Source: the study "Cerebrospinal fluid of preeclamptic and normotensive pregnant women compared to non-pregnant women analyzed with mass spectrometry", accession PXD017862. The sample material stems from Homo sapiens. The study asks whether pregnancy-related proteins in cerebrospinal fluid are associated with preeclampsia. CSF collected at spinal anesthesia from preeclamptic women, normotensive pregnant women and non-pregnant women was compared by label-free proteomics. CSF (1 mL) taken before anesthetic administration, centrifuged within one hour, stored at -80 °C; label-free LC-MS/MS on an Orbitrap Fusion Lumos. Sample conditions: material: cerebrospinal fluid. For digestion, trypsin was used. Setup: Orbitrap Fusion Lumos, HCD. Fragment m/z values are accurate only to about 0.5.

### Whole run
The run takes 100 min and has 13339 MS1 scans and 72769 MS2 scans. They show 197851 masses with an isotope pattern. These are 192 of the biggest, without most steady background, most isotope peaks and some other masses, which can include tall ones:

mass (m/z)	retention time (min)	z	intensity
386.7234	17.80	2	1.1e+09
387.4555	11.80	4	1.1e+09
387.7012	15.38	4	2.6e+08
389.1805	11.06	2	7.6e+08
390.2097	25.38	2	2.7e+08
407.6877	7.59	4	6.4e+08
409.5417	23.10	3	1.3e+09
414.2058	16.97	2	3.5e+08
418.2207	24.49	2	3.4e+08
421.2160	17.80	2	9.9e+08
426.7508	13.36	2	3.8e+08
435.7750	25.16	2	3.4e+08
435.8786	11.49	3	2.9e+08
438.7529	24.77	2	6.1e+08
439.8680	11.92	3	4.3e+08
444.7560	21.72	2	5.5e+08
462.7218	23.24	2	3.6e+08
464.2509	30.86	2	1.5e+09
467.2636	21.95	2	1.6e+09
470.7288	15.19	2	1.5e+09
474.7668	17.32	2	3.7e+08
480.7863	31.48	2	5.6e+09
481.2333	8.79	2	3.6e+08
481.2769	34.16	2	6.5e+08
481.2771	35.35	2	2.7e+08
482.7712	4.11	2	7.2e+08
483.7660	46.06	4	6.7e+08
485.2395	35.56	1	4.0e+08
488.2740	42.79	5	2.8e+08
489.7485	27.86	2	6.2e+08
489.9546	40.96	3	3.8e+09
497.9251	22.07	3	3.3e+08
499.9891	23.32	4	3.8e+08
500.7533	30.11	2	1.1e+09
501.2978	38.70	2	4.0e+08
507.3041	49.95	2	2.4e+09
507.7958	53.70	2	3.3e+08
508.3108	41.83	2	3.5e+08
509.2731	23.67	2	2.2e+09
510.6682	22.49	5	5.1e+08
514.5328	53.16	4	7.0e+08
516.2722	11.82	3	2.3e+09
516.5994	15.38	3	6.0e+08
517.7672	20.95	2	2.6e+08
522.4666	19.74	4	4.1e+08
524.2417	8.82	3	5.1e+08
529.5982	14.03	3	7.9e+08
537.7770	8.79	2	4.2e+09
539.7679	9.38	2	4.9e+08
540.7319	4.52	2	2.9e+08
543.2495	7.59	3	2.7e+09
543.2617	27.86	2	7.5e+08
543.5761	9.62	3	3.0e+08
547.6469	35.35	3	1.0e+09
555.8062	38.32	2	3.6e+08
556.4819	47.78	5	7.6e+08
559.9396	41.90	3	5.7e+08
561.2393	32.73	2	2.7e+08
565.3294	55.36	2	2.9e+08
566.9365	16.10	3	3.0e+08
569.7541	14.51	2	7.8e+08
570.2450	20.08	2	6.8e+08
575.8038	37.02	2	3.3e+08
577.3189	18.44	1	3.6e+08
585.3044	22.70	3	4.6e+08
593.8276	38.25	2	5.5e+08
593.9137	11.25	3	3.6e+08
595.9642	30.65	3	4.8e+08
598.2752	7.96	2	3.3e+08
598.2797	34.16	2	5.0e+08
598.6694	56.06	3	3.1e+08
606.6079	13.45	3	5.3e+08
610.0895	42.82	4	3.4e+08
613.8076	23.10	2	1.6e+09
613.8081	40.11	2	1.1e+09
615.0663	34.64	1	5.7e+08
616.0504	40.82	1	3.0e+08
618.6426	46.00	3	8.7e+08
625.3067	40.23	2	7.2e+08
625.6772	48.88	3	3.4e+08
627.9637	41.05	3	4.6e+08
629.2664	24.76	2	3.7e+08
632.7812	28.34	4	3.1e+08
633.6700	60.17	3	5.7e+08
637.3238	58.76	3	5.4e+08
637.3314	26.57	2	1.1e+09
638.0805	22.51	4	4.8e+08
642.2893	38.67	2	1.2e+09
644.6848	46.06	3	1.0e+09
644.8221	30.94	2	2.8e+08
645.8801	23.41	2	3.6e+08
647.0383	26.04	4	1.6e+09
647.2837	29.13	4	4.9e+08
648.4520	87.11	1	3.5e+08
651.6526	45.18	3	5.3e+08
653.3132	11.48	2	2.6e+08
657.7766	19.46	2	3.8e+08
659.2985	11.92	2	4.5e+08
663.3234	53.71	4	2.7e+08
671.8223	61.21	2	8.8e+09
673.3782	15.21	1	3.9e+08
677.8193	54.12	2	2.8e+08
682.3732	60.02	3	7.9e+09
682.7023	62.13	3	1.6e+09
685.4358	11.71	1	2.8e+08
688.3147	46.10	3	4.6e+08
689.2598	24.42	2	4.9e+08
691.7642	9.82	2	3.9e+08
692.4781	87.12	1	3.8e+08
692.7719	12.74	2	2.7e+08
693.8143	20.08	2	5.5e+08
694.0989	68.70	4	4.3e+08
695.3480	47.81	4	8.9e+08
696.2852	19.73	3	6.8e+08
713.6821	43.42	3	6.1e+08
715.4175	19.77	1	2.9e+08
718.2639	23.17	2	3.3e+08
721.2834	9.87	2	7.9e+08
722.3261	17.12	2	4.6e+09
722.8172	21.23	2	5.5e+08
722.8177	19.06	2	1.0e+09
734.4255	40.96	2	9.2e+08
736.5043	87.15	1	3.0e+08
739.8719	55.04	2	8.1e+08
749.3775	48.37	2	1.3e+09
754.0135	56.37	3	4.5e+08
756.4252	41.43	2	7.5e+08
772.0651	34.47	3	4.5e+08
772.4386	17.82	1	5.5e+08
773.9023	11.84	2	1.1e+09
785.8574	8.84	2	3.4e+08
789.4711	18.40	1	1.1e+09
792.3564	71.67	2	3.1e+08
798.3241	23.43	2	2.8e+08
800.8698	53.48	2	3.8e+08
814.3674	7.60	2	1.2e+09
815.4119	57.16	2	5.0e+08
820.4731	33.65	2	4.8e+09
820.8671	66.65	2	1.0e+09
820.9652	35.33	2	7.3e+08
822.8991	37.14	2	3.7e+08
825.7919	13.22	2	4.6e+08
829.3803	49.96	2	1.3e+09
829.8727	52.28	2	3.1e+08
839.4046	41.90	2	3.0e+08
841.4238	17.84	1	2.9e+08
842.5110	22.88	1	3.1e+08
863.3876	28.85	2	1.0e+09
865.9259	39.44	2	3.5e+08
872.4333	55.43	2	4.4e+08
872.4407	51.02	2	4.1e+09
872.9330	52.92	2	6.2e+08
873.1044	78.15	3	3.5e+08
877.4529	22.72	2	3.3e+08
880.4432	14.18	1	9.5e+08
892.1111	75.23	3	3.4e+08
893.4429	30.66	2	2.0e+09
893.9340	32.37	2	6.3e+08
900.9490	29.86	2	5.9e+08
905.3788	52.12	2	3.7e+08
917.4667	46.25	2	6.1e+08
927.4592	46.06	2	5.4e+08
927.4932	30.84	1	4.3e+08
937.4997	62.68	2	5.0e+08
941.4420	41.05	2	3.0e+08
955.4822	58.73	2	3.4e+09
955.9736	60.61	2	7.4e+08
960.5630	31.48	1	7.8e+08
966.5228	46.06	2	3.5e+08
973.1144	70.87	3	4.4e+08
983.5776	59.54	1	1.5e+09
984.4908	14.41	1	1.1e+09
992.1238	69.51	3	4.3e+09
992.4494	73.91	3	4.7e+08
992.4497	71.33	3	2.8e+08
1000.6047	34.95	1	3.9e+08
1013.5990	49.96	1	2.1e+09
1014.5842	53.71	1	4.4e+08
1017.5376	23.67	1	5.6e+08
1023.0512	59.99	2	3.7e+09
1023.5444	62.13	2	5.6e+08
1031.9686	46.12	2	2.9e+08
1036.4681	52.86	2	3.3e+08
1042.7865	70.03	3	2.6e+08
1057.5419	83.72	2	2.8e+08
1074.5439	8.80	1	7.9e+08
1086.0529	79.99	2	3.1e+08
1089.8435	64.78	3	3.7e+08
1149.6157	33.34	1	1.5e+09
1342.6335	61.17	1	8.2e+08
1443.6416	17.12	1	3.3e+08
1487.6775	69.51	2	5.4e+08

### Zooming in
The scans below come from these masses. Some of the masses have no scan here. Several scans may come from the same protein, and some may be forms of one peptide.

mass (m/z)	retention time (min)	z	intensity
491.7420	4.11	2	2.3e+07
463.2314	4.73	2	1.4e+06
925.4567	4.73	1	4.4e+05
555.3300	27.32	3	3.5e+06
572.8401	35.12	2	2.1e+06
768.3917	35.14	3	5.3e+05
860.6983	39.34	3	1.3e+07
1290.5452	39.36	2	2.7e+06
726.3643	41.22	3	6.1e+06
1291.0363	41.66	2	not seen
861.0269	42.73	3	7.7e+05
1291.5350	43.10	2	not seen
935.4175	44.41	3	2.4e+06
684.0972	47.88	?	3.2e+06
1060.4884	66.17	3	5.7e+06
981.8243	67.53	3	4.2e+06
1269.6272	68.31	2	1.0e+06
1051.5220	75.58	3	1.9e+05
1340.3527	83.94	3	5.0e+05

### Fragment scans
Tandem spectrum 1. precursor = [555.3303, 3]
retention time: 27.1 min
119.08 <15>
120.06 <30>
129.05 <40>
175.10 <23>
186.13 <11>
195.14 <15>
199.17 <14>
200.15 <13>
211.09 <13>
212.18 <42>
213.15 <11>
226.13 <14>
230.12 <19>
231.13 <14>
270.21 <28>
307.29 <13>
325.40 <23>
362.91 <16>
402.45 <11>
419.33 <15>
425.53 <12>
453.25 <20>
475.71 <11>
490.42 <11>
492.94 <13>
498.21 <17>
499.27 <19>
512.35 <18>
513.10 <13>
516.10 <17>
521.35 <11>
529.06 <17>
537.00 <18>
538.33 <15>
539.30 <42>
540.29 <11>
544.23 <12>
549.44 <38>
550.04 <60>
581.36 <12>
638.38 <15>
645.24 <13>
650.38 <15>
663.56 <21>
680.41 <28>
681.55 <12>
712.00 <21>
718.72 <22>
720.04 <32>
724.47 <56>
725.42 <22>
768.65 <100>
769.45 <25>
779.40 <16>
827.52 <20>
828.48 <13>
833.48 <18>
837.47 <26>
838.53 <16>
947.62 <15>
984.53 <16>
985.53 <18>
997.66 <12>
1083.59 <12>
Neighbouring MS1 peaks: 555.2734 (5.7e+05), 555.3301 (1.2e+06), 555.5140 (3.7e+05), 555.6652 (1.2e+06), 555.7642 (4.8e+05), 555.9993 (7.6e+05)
Candidates:
#1 KPNLQVFLGKHNLR (prob. 0.99)
From: Kallikrein-6 (KLK6, Q92876)
Identified fragments: 120.06 -> imm F, 175.10 -> y1, 226.13 -> b2, 270.21 -> y2-H2O or y4++, 362.91 -> y6++, 419.33 -> y7++, 453.25 -> b4, 490.42 -> b9-H2O++, 492.94 -> y8++, 499.27 -> b9++, 539.30 -> y4, 540.29 -> y4 isotope, 549.44 -> precursor-H2O+++, 581.36 -> b5, 650.38 -> y5-NH3, 680.41 -> b6, 681.55 -> b6 isotope, 720.04 -> y12++, 724.47 -> y6, 725.42 -> y6 isotope, 768.65 -> y13++, 827.52 -> b7, 828.48 -> b7 isotope, 837.47 -> y7, 838.53 -> y7 isotope, 984.53 -> y8, 997.66 -> b9, 1083.59 -> y9

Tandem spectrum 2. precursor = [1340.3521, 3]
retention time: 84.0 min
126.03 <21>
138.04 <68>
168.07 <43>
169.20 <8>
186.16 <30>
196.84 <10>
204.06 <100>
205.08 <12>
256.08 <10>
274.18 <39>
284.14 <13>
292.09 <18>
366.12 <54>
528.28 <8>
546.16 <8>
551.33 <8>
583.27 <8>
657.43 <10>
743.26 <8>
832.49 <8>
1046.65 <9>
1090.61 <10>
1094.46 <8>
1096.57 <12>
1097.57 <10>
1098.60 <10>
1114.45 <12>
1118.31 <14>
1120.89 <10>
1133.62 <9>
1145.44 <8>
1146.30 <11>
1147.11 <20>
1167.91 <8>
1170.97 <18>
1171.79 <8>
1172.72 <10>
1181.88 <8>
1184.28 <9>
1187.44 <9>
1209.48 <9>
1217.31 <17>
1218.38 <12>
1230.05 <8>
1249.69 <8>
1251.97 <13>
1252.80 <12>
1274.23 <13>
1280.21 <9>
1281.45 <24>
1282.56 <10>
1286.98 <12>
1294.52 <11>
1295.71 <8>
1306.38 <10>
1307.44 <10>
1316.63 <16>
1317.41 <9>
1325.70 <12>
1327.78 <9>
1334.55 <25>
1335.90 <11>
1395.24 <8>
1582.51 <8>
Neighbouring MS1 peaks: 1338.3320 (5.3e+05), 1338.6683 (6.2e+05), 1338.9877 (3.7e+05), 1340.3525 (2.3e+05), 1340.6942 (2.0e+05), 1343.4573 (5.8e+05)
Candidates:
#1 TYSVEYLDSSKLAGYLHTLVQNLVNN(+0.98)GYVRDETVR as its M+1 isotope (prob. 0.70)
#2 TYSVEYLDSSKLAGYLHTLVQNLVNNGYVRDETVR as its M+2 isotope (prob. 0.05)
Either deamidation, or the instrument picked a heavier isotope.
From: Phosphatidylcholine-sterol acyltransferase (LCAT, P04180), if the peptide is right
Identified fragments (top candidate): 138.04 -> y2++, 256.08 -> y2-H2O, 274.18 -> y2, 743.26 -> b6, 1094.46 -> y9, 1114.45 -> y19++, 1120.89 -> b20++, 1145.44 -> b10, 1147.11 -> y30+++, 1170.97 -> y20++, 1209.48 -> y10, 1281.45 -> y22++, 1316.63 -> y23++

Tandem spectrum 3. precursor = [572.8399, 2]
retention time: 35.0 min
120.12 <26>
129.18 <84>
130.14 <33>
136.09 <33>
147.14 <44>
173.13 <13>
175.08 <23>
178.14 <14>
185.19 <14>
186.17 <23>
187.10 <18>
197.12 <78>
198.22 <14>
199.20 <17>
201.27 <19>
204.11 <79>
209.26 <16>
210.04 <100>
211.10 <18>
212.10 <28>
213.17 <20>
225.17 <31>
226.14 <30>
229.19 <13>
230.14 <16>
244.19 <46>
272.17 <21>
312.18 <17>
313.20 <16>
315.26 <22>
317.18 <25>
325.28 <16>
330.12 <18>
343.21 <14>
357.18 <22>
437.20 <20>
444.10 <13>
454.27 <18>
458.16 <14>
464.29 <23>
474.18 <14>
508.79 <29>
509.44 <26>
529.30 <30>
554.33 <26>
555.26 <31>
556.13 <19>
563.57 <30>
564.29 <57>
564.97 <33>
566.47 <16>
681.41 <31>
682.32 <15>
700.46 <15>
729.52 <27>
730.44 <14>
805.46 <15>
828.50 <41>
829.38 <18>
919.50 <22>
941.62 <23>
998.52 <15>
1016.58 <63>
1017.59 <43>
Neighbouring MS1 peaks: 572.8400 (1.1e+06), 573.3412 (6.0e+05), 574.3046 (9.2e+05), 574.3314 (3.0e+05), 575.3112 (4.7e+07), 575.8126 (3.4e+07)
Candidates:
#1 KPNLQ(+0.98)VFLGK (prob. 0.50)
#2 KPN(+0.98)LQVFLGK (prob. 0.30)
The fragments leave the site open.
From: Kallikrein-6 (KLK6, Q92876), if the peptide is right
Identified fragments (top candidate): 120.12 -> imm F, 129.18 -> y1-H2O, 147.14 -> y1, 186.17 -> y2-H2O, 204.11 -> y2, 226.14 -> b2, 312.18 -> a3, 317.18 -> y3, 464.29 -> y4, 508.79 -> y9++, 554.33 -> a5, 681.41 -> b6, 682.32 -> b6 isotope, 805.46 -> y7, 828.50 -> b7, 829.38 -> b7 isotope, 919.50 -> y8, 941.62 -> b8, 998.52 -> b9, 1016.58 -> y9, 1017.59 -> y9 isotope

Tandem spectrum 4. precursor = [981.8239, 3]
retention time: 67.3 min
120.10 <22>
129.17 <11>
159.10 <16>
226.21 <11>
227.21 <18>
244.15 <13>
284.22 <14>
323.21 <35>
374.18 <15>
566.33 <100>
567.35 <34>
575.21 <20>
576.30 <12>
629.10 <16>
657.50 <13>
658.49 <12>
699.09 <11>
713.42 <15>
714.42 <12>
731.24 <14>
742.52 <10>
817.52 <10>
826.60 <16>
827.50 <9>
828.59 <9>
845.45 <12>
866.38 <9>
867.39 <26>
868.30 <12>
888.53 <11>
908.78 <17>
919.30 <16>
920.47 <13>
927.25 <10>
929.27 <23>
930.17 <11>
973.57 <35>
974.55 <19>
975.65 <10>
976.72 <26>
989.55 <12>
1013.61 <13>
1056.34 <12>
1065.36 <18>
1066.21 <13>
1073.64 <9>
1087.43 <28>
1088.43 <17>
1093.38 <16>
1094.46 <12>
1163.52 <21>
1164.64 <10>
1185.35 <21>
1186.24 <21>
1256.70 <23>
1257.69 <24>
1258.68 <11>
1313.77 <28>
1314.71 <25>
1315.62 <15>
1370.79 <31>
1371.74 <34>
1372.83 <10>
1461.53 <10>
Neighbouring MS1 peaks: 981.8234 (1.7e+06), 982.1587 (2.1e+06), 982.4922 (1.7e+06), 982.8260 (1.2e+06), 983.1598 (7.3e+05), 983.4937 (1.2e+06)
Candidates:
#1 YGPPC(+57.02)PSC(+57.02)PAPEFLGGPSVFLFPPKPK (prob. 0.99)
From: Immunoglobulin heavy constant gamma 4 (IGHG4, P01861)
Identified fragments: 120.10 -> imm F, 129.17 -> y1-H2O, 244.15 -> y2, 566.33 -> y5, 567.35 -> y5 isotope, 575.21 -> b5, 629.10 -> y11++, 657.50 -> y12++ or b12++, 713.42 -> y6, 731.24 -> b13++ or a7, 742.52 -> y14++, 826.60 -> y7, 827.50 -> y7 isotope, 908.78 -> y25+++, 919.30 -> b8, 929.27 -> y17++, 973.57 -> y8, 974.55 -> y8 isotope, 1087.43 -> b10, 1088.43 -> b10 isotope, 1093.38 -> y20++, 1185.35 -> y22++, 1256.70 -> y11, 1313.77 -> y12, 1314.71 -> y12 isotope, 1370.79 -> y13

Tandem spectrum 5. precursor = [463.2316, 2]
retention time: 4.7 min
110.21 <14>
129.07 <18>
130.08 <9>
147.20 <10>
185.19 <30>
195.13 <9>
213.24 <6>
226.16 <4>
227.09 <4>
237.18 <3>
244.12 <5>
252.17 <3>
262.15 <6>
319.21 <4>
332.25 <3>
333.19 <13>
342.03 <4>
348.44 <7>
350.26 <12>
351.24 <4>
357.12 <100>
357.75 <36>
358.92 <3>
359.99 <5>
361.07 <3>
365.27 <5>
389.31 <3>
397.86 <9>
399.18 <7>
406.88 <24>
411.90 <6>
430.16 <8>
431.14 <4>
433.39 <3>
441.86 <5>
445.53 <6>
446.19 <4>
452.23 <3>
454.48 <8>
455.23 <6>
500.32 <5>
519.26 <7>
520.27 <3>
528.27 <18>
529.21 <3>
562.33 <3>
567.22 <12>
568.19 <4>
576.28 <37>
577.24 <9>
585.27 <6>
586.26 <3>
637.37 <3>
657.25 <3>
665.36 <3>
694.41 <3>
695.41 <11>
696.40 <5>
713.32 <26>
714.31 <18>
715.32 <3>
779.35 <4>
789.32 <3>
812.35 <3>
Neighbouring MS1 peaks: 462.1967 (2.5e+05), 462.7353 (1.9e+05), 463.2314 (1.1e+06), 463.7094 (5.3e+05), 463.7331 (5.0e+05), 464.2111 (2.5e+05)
Candidates:
#1 LVHGGPCDK (prob. 0.99)
From: Kallikrein-6 (KLK6, Q92876)
Identified fragments: 110.21 -> imm H, 129.07 -> y1-H2O, 147.20 -> y1, 185.19 -> a2, 195.13 -> b2-H2O, 213.24 -> b2, 244.12 -> y2-H2O, 262.15 -> y2, 332.25 -> b3-H2O, 350.26 -> b3, 351.24 -> b3 isotope, 357.12 -> y7++, 365.27 -> y3, 389.31 -> b4-H2O, 397.86 -> y8-H2O++, 406.88 -> y8++, 446.19 -> b5-H2O, 519.26 -> y5, 520.27 -> y5 isotope, 576.28 -> y6, 577.24 -> y6 isotope, 695.41 -> y7-H2O, 713.32 -> y7, 779.35 -> b8, 812.35 -> y8

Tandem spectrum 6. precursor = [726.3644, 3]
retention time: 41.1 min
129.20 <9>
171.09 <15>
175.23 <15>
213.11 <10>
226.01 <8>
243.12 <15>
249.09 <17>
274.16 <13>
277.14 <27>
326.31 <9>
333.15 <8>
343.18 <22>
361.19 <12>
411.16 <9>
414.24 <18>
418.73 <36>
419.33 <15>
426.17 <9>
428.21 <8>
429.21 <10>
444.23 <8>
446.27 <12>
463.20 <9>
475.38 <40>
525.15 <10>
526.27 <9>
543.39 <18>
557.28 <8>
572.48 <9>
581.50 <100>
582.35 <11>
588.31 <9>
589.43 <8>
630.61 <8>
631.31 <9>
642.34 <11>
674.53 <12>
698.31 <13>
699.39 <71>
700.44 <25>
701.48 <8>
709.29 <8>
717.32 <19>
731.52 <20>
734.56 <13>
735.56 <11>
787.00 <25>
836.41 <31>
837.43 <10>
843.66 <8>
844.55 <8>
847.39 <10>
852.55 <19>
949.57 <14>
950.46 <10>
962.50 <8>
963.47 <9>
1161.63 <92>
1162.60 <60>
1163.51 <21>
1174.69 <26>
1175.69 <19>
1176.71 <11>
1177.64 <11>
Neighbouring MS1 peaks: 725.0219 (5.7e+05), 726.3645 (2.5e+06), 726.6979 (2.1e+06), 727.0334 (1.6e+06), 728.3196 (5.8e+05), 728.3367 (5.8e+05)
Candidates:
#1 LGCSLNQNSVPDIHGVEAPAR (prob. 0.99)
From: Dystroglycan 1 (DAG1, Q14118)
Identified fragments: 171.09 -> b2, 175.23 -> y1, 274.16 -> b3, 333.15 -> a4, 343.18 -> y3, 361.19 -> b4, 414.24 -> y4, 418.73 -> y8++, 446.27 -> a5, 475.38 -> y9++, 543.39 -> y5, 557.28 -> b11++, 572.48 -> y11-H2O++, 581.50 -> y11++, 588.31 -> b6, 631.31 -> y12++, 642.34 -> y6, 674.53 -> y13++, 698.31 -> b7-H2O, 699.39 -> y7, 700.44 -> y7 isotope, 836.41 -> y8, 837.43 -> y8 isotope, 843.66 -> y16-H2O++, 852.55 -> y16++, 949.57 -> y9, 950.46 -> y9 isotope, 1161.63 -> y11, 1162.60 -> y11 isotope

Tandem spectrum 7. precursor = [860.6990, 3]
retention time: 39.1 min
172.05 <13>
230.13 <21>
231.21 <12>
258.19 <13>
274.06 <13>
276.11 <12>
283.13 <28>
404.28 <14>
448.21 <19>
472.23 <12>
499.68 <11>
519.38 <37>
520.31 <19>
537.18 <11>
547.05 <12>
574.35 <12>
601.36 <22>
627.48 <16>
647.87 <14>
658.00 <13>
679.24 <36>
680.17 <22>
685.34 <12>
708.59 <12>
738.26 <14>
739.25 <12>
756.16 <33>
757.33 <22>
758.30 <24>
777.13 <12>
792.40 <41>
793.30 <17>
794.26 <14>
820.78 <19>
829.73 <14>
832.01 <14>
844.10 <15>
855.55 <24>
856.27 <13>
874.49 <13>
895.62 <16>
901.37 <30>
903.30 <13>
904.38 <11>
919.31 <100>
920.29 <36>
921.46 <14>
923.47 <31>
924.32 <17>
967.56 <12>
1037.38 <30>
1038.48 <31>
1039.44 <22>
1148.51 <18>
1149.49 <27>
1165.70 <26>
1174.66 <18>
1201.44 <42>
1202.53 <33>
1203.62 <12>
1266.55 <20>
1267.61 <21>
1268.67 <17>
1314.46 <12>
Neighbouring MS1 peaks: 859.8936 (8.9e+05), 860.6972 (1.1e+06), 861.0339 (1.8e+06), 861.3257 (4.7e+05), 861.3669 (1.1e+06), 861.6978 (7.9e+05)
Candidates:
#1 EEC(+57.02)EHAYPGQITQNMLC(+57.02)AGDEK (prob. 0.99)
From: Kallikrein-6 (KLK6, Q92876)
Identified fragments: 258.19 -> y2-H2O, 276.11 -> y2, 448.21 -> y4, 519.38 -> y5, 537.18 -> b9++, 601.36 -> b10++, 658.00 -> b11++, 679.24 -> y6, 685.34 -> b5, 708.59 -> b12++, 738.26 -> b6-H2O, 756.16 -> b6, 792.40 -> y7, 793.30 -> y7 isotope, 829.73 -> b14++, 901.37 -> b7-H2O, 919.31 -> b7, 920.29 -> b7 isotope, 923.47 -> y8, 924.32 -> y8 isotope, 1037.38 -> y9, 1148.51 -> y10-NH3, 1165.70 -> y10, 1201.44 -> b10, 1202.53 -> b10 isotope, 1266.55 -> y11, 1314.46 -> b11

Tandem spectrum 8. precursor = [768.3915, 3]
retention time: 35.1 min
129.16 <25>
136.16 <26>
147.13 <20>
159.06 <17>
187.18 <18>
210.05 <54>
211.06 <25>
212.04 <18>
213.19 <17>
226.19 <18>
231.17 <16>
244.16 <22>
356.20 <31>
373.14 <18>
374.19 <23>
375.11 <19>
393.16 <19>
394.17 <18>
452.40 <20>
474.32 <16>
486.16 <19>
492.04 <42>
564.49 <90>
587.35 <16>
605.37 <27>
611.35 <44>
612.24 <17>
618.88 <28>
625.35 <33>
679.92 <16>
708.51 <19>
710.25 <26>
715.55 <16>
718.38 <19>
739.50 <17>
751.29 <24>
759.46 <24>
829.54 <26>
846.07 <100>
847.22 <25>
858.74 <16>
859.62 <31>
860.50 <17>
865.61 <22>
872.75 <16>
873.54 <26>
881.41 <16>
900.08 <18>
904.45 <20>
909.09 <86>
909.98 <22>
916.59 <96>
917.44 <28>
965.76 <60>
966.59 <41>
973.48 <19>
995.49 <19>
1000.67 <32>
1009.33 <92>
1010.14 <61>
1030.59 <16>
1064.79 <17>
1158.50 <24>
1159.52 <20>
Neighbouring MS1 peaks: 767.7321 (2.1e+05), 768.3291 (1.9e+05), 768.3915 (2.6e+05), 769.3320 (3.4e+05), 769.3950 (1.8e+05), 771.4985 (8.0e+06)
Candidates:
#1 QDIKATQQNTEEELSLGNKR as its M+1 isotope (prob. 0.90)
From: Pleckstrin homology domain-containing family S member 1 (PLEKHS1, Q5SXH7)
Identified fragments: 244.16 -> b2, 393.16 -> b7++, 474.32 -> y4, 564.49 -> b10++, 587.35 -> y5, 710.25 -> b19+++, 759.46 -> y13++, 858.74 -> b15++, 916.59 -> y8, 917.44 -> y8 isotope, 973.48 -> y17++, 1000.67 -> b18++, 1064.79 -> b19++

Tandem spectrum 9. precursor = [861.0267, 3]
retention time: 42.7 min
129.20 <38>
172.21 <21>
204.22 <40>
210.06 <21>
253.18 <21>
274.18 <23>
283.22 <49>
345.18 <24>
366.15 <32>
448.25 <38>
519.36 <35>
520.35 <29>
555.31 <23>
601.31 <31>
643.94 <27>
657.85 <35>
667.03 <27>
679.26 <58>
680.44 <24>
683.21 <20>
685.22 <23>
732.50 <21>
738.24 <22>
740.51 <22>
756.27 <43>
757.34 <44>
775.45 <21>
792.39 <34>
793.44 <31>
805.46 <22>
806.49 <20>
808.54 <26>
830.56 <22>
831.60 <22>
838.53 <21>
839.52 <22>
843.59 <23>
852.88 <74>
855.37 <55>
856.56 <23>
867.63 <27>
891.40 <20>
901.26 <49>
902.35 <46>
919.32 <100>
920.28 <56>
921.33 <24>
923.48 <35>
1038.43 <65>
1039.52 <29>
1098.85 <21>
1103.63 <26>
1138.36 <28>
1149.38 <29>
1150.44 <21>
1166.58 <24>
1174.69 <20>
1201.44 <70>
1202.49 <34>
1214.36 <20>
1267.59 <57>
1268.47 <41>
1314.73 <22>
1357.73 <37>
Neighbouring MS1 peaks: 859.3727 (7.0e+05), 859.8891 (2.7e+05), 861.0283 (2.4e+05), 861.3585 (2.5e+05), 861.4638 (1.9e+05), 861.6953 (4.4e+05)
Against scan 7, this peptide measures about 0.98 Da heavier. The peaks in common include that scan's b10, b10++, b11++, y4, y5, y6, y7 and y8.
Candidates:
#1 EEC(+57.02)EHAYPGQITQN(+0.98)MLC(+57.02)AGDEK (prob. 0.90)
#2 EEC(+57.02)EHAYPGQITQ(+0.98)NMLC(+57.02)AGDEK (prob. 0.05)
The fragments leave the site open.
From: Kallikrein-6 (KLK6, Q92876)
Identified fragments (top candidate): 129.20 -> y1-H2O, 210.06 -> b3++, 448.25 -> y4, 519.36 -> y5, 601.31 -> b10++, 657.85 -> b11++, 679.26 -> y6, 680.44 -> y6 isotope, 685.22 -> b5, 738.24 -> b6-H2O, 756.27 -> b6, 792.39 -> y7, 855.37 -> precursor-H2O+++, 919.32 -> b7, 920.28 -> b7 isotope, 923.48 -> y8, 1038.43 -> y9, 1039.52 -> y9 isotope, 1149.38 -> y10-NH3, 1150.44 -> y10-NH3 isotope, 1166.58 -> y10, 1201.44 -> b10, 1202.49 -> b10 isotope, 1267.59 -> y11, 1268.47 -> y11 isotope

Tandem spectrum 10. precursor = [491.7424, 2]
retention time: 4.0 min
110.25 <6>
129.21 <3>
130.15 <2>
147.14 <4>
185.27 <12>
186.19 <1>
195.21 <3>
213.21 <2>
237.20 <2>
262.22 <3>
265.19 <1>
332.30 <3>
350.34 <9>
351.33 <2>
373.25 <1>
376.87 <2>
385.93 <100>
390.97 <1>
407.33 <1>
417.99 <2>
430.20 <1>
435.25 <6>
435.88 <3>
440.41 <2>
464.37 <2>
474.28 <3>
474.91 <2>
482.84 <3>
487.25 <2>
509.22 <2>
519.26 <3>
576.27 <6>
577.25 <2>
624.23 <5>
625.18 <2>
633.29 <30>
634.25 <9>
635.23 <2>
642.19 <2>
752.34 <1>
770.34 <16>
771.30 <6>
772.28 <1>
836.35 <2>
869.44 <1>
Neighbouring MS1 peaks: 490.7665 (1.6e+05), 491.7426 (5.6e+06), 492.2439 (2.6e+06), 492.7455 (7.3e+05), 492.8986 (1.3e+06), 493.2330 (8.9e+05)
Compared with scan 5, this peptide measures about 57.02 Da heavier. The peaks in common include scan 5's b2, b3, y1 and y2. Shifted by that mass, divided by the ion's charge: that scan's b8 to 836.35, y5 to 576.27, y6 to 633.29, y7 to 770.34, y7++ to 385.93.
Candidates:
#1 LVHGGPC(+57.02)DK (prob. 0.99)
From: Kallikrein-6 (KLK6, Q92876)
Identified fragments: 110.25 -> imm H, 129.21 -> y1-H2O, 147.14 -> y1, 185.27 -> a2, 195.21 -> b2-H2O, 213.21 -> b2, 262.22 -> y2, 332.30 -> b3-H2O, 350.34 -> b3, 351.33 -> b3 isotope, 385.93 -> y7++, 435.25 -> y8++, 482.84 -> precursor-H2O++, 519.26 -> y4, 576.27 -> y5, 577.25 -> y5 isotope, 633.29 -> y6, 634.25 -> y6 isotope, 770.34 -> y7, 771.30 -> y7 isotope, 836.35 -> b8

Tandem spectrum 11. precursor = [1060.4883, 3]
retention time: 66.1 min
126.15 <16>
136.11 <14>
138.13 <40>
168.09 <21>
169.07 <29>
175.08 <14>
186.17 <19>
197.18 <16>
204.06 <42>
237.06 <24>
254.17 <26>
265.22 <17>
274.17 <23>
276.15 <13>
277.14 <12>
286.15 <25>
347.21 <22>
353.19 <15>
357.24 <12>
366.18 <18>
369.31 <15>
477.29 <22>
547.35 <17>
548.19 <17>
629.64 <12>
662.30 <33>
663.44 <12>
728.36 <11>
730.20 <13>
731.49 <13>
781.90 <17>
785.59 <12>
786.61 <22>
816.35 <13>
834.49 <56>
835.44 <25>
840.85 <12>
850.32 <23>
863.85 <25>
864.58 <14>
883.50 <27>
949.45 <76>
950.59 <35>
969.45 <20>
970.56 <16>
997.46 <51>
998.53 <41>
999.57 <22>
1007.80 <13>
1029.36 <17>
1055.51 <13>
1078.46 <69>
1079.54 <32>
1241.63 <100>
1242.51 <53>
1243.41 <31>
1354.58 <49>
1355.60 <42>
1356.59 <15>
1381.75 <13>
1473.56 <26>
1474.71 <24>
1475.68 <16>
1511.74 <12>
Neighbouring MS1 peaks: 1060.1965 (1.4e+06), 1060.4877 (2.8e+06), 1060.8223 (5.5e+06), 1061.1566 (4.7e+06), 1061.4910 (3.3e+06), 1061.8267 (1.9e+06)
Candidates:
#1 TYIYDHGFPYTDPVGVLYEDGDDTVATR (prob. 0.99)
From: Phosphatidylcholine-sterol acyltransferase (LCAT, P04180)
Identified fragments: 136.11 -> imm Y, 175.08 -> y1, 237.06 -> a2, 265.22 -> b2, 274.17 -> y5++, 276.15 -> y2, 347.21 -> y3, 547.35 -> y5, 662.30 -> y6, 663.44 -> y6 isotope, 816.35 -> y8-H2O, 834.49 -> y8, 850.32 -> b7, 863.85 -> b15++, 949.45 -> y9, 950.59 -> y9 isotope, 969.45 -> a8, 997.46 -> b8, 998.53 -> b8 isotope, 1078.46 -> y10, 1079.54 -> y10 isotope, 1241.63 -> y11, 1242.51 -> y11 isotope, 1354.58 -> y12, 1355.60 -> y12 isotope, 1473.56 -> b12, 1474.71 -> b12 isotope

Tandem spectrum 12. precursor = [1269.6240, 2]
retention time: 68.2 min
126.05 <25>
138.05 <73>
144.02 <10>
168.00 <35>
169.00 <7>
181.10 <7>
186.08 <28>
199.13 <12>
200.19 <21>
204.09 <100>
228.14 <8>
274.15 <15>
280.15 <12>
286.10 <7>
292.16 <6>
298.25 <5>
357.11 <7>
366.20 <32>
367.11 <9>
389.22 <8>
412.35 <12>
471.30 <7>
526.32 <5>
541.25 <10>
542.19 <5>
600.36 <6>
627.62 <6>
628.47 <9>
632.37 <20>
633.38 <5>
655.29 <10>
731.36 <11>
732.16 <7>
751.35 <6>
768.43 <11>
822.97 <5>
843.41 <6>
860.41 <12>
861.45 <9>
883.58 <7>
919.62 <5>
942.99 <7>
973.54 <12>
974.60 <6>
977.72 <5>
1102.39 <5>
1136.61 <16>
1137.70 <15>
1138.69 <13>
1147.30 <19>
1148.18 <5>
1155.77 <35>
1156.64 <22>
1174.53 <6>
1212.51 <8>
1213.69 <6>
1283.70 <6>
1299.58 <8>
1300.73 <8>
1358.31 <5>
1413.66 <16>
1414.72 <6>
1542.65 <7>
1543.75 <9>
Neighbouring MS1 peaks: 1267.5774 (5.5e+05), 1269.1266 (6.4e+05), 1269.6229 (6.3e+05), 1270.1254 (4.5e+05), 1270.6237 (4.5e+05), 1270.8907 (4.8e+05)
Candidates:
#1 NIPTVNENLENYYLEVNQ(+0.98)LEK as its M+1 isotope (prob. 0.75)
#2 NIPTVNEN(+0.98)LENYYLEVNQ(+0.98)LEK (prob. 0.05)
Either deamidation, or the instrument picked a heavier isotope.
From: Lumican (LUM, P51884), if the peptide is right
Identified fragments (top candidate): 200.19 -> a2, 228.14 -> b2, 389.22 -> y3, 632.37 -> y5, 633.38 -> y5 isotope, 731.36 -> y6, 751.35 -> b7-NH3, 768.43 -> b7, 843.41 -> y7-NH3, 860.41 -> y7, 973.54 -> y8, 974.60 -> y8 isotope, 1136.61 -> y9, 1137.70 -> y9 isotope, 1155.77 -> y19++, 1212.51 -> y20++, 1299.58 -> y10, 1300.73 -> y10 isotope, 1413.66 -> y11, 1414.72 -> y11 isotope, 1542.65 -> y12

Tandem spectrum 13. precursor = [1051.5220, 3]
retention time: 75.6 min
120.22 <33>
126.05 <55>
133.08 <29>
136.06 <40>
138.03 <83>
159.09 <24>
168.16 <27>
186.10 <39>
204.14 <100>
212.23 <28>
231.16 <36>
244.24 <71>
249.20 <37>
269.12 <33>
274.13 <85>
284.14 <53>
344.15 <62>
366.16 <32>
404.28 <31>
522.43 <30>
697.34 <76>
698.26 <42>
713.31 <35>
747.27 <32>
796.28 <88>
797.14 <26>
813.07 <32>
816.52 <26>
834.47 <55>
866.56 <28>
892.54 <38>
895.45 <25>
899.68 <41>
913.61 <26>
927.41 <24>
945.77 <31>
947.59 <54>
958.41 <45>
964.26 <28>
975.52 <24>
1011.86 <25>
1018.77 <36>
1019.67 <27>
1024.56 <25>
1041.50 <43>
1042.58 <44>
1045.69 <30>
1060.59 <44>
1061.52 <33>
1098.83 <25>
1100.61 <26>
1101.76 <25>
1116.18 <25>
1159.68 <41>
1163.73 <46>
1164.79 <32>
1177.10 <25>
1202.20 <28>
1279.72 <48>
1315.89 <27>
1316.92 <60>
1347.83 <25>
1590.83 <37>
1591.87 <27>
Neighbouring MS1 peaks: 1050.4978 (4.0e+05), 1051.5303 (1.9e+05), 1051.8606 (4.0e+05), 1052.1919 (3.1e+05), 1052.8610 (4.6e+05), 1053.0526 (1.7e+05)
Candidates:
#1 FTLC(+57.02)PNGYYFAIDPNGYVLLHPNLQ(+0.98)PK (prob. 0.80)
#2 FTLC(+57.02)PNGYYFAIDPNGYVLLHPN(+0.98)LQPK (prob. 0.15)
The fragments leave the site open.
From: Voltage-dependent calcium channel subunit alpha-2/delta-1 (CACNA2D1, P54289)
Identified fragments (top candidate): 120.22 -> imm F, 136.06 -> imm Y, 244.24 -> y2, 249.20 -> b2, 344.15 -> b3-H2O, 697.34 -> y6, 698.26 -> y6 isotope, 747.27 -> y13++, 796.28 -> y14++, 816.52 -> y7-H2O, 834.47 -> y7, 945.77 -> y17++, 947.59 -> y8, 1042.58 -> y9-H2O, 1045.69 -> precursor-H2O+++, 1060.59 -> y9, 1061.52 -> y9 isotope, 1100.61 -> y19++, 1159.68 -> y10, 1590.83 -> y14, 1591.87 -> y14 isotope

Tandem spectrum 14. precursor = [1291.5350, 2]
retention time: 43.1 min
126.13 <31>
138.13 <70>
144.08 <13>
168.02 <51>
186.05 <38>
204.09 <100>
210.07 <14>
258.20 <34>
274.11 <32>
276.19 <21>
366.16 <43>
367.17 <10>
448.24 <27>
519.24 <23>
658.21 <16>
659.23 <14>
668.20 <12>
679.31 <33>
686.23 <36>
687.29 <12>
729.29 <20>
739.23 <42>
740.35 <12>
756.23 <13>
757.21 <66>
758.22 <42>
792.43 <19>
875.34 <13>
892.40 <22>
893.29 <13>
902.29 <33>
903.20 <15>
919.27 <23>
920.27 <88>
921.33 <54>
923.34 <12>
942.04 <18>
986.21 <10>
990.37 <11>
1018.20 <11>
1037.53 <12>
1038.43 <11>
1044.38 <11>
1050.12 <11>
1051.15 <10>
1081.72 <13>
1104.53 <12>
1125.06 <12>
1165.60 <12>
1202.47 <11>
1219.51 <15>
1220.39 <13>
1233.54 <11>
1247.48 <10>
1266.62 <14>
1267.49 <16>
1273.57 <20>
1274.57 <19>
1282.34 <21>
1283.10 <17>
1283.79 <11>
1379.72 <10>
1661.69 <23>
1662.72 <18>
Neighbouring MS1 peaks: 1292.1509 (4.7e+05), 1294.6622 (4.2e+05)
Candidates: unknown

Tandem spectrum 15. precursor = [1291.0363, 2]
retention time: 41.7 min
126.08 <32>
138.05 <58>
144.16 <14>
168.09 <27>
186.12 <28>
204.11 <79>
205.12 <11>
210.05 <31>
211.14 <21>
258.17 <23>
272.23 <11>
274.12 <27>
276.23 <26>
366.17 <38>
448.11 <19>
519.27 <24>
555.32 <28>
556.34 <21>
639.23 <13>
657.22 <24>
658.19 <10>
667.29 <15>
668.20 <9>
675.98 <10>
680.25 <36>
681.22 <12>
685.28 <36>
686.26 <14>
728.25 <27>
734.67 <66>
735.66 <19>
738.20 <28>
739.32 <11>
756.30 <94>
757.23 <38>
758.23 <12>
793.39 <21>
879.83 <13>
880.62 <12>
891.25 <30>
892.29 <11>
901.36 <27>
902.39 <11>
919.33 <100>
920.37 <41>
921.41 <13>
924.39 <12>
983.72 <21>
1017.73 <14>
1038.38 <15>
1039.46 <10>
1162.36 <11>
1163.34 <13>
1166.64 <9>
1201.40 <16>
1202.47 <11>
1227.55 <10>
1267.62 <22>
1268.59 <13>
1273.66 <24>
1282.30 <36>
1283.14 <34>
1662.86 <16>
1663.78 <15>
Candidates: none found

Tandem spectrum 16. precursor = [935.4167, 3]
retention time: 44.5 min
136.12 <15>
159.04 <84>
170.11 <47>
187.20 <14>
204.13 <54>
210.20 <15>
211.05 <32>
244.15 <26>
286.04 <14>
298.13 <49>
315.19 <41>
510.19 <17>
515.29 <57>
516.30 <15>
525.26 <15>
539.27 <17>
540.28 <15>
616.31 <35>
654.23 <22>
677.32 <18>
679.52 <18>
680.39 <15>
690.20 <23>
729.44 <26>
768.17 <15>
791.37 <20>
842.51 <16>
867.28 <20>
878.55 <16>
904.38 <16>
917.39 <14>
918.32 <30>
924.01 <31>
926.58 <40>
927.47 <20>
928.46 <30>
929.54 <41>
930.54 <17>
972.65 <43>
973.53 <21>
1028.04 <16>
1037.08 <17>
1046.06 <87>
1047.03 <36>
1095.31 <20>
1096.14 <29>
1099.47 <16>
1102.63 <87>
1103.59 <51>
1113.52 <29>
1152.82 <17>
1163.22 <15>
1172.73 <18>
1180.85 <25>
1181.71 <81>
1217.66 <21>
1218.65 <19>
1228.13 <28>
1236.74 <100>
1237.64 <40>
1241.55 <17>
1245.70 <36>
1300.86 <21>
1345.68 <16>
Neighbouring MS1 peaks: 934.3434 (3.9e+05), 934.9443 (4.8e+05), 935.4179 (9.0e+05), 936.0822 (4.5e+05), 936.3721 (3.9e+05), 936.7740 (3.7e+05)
Candidates:
#1 WQEGNVFSC(+57.02)SVMHEALHN(+0.98)HYTQ(+0.98)K (prob. 0.50)
#2 WQEGN(+0.98)VFSC(+57.02)SVMHEALHNHYTQ(+0.98)K (prob. 0.05)
The fragments leave the site open.
From: Immunoglobulin heavy constant gamma 4 (IGHG4, P01861), if the peptide is right
Identified fragments (top candidate): 136.12 -> imm Y, 159.04 -> imm W, 298.13 -> b2-NH3, 315.19 -> b2, 677.32 -> y5, 690.20 -> y11++, 972.65 -> y16++, 1037.08 -> y17-H2O++, 1046.06 -> y17++, 1113.52 -> y9, 1152.82 -> y19++, 1245.70 -> y21++

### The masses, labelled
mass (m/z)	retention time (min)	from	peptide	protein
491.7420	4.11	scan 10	LVHGGPC(+57.02)DK	KLK6
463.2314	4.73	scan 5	LVHGGPCDK	KLK6
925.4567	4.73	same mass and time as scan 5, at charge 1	LVHGGPCDK	KLK6
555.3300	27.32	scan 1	KPNLQVFLGKHNLR	KLK6
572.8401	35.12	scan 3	KPNLQ(+0.98)VFLGK (uncertain)	KLK6, if the peptide is right
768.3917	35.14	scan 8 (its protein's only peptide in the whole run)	QDIKATQQNTEEELSLGNKR as its M+1 isotope	PLEKHS1 (rests on one peptide)
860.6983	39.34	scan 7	EEC(+57.02)EHAYPGQITQNMLC(+57.02)AGDEK	KLK6
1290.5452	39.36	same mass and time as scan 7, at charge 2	EEC(+57.02)EHAYPGQITQNMLC(+57.02)AGDEK	KLK6
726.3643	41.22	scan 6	LGCSLNQNSVPDIHGVEAPAR	DAG1
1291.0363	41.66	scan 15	no label	-
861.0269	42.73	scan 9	EEC(+57.02)EHAYPGQITQN(+0.98)MLC(+57.02)AGDEK (site uncertain)	KLK6
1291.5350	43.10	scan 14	no label	-
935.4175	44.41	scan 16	WQEGNVFSC(+57.02)SVMHEALHN(+0.98)HYTQ(+0.98)K (only a guess)	IGHG4, if the peptide is right
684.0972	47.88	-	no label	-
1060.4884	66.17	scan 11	TYIYDHGFPYTDPVGVLYEDGDDTVATR	LCAT
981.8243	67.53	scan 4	YGPPC(+57.02)PSC(+57.02)PAPEFLGGPSVFLFPPKPK	IGHG4
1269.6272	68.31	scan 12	NIPTVNENLENYYLEVNQ(+0.98)LEK as its M+1 isotope (uncertain)	LUM, if the peptide is right
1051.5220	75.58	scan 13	FTLC(+57.02)PNGYYFAIDPNGYVLLHPNLQ(+0.98)PK (site uncertain)	CACNA2D1
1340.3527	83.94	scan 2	TYSVEYLDSSKLAGYLHTLVQNLVNN(+0.98)GYVRDETVR as its M+1 isotope (uncertain)	LCAT, if the peptide is right

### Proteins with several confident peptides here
- Scans 1, 5, 7, 9 and 10: 3 peptides of Kallikrein-6 (KLK6, Q92876). These scans cover residues 22-30, 65-78 and 166-187 of its 244 residues. Scan 3 may belong here too.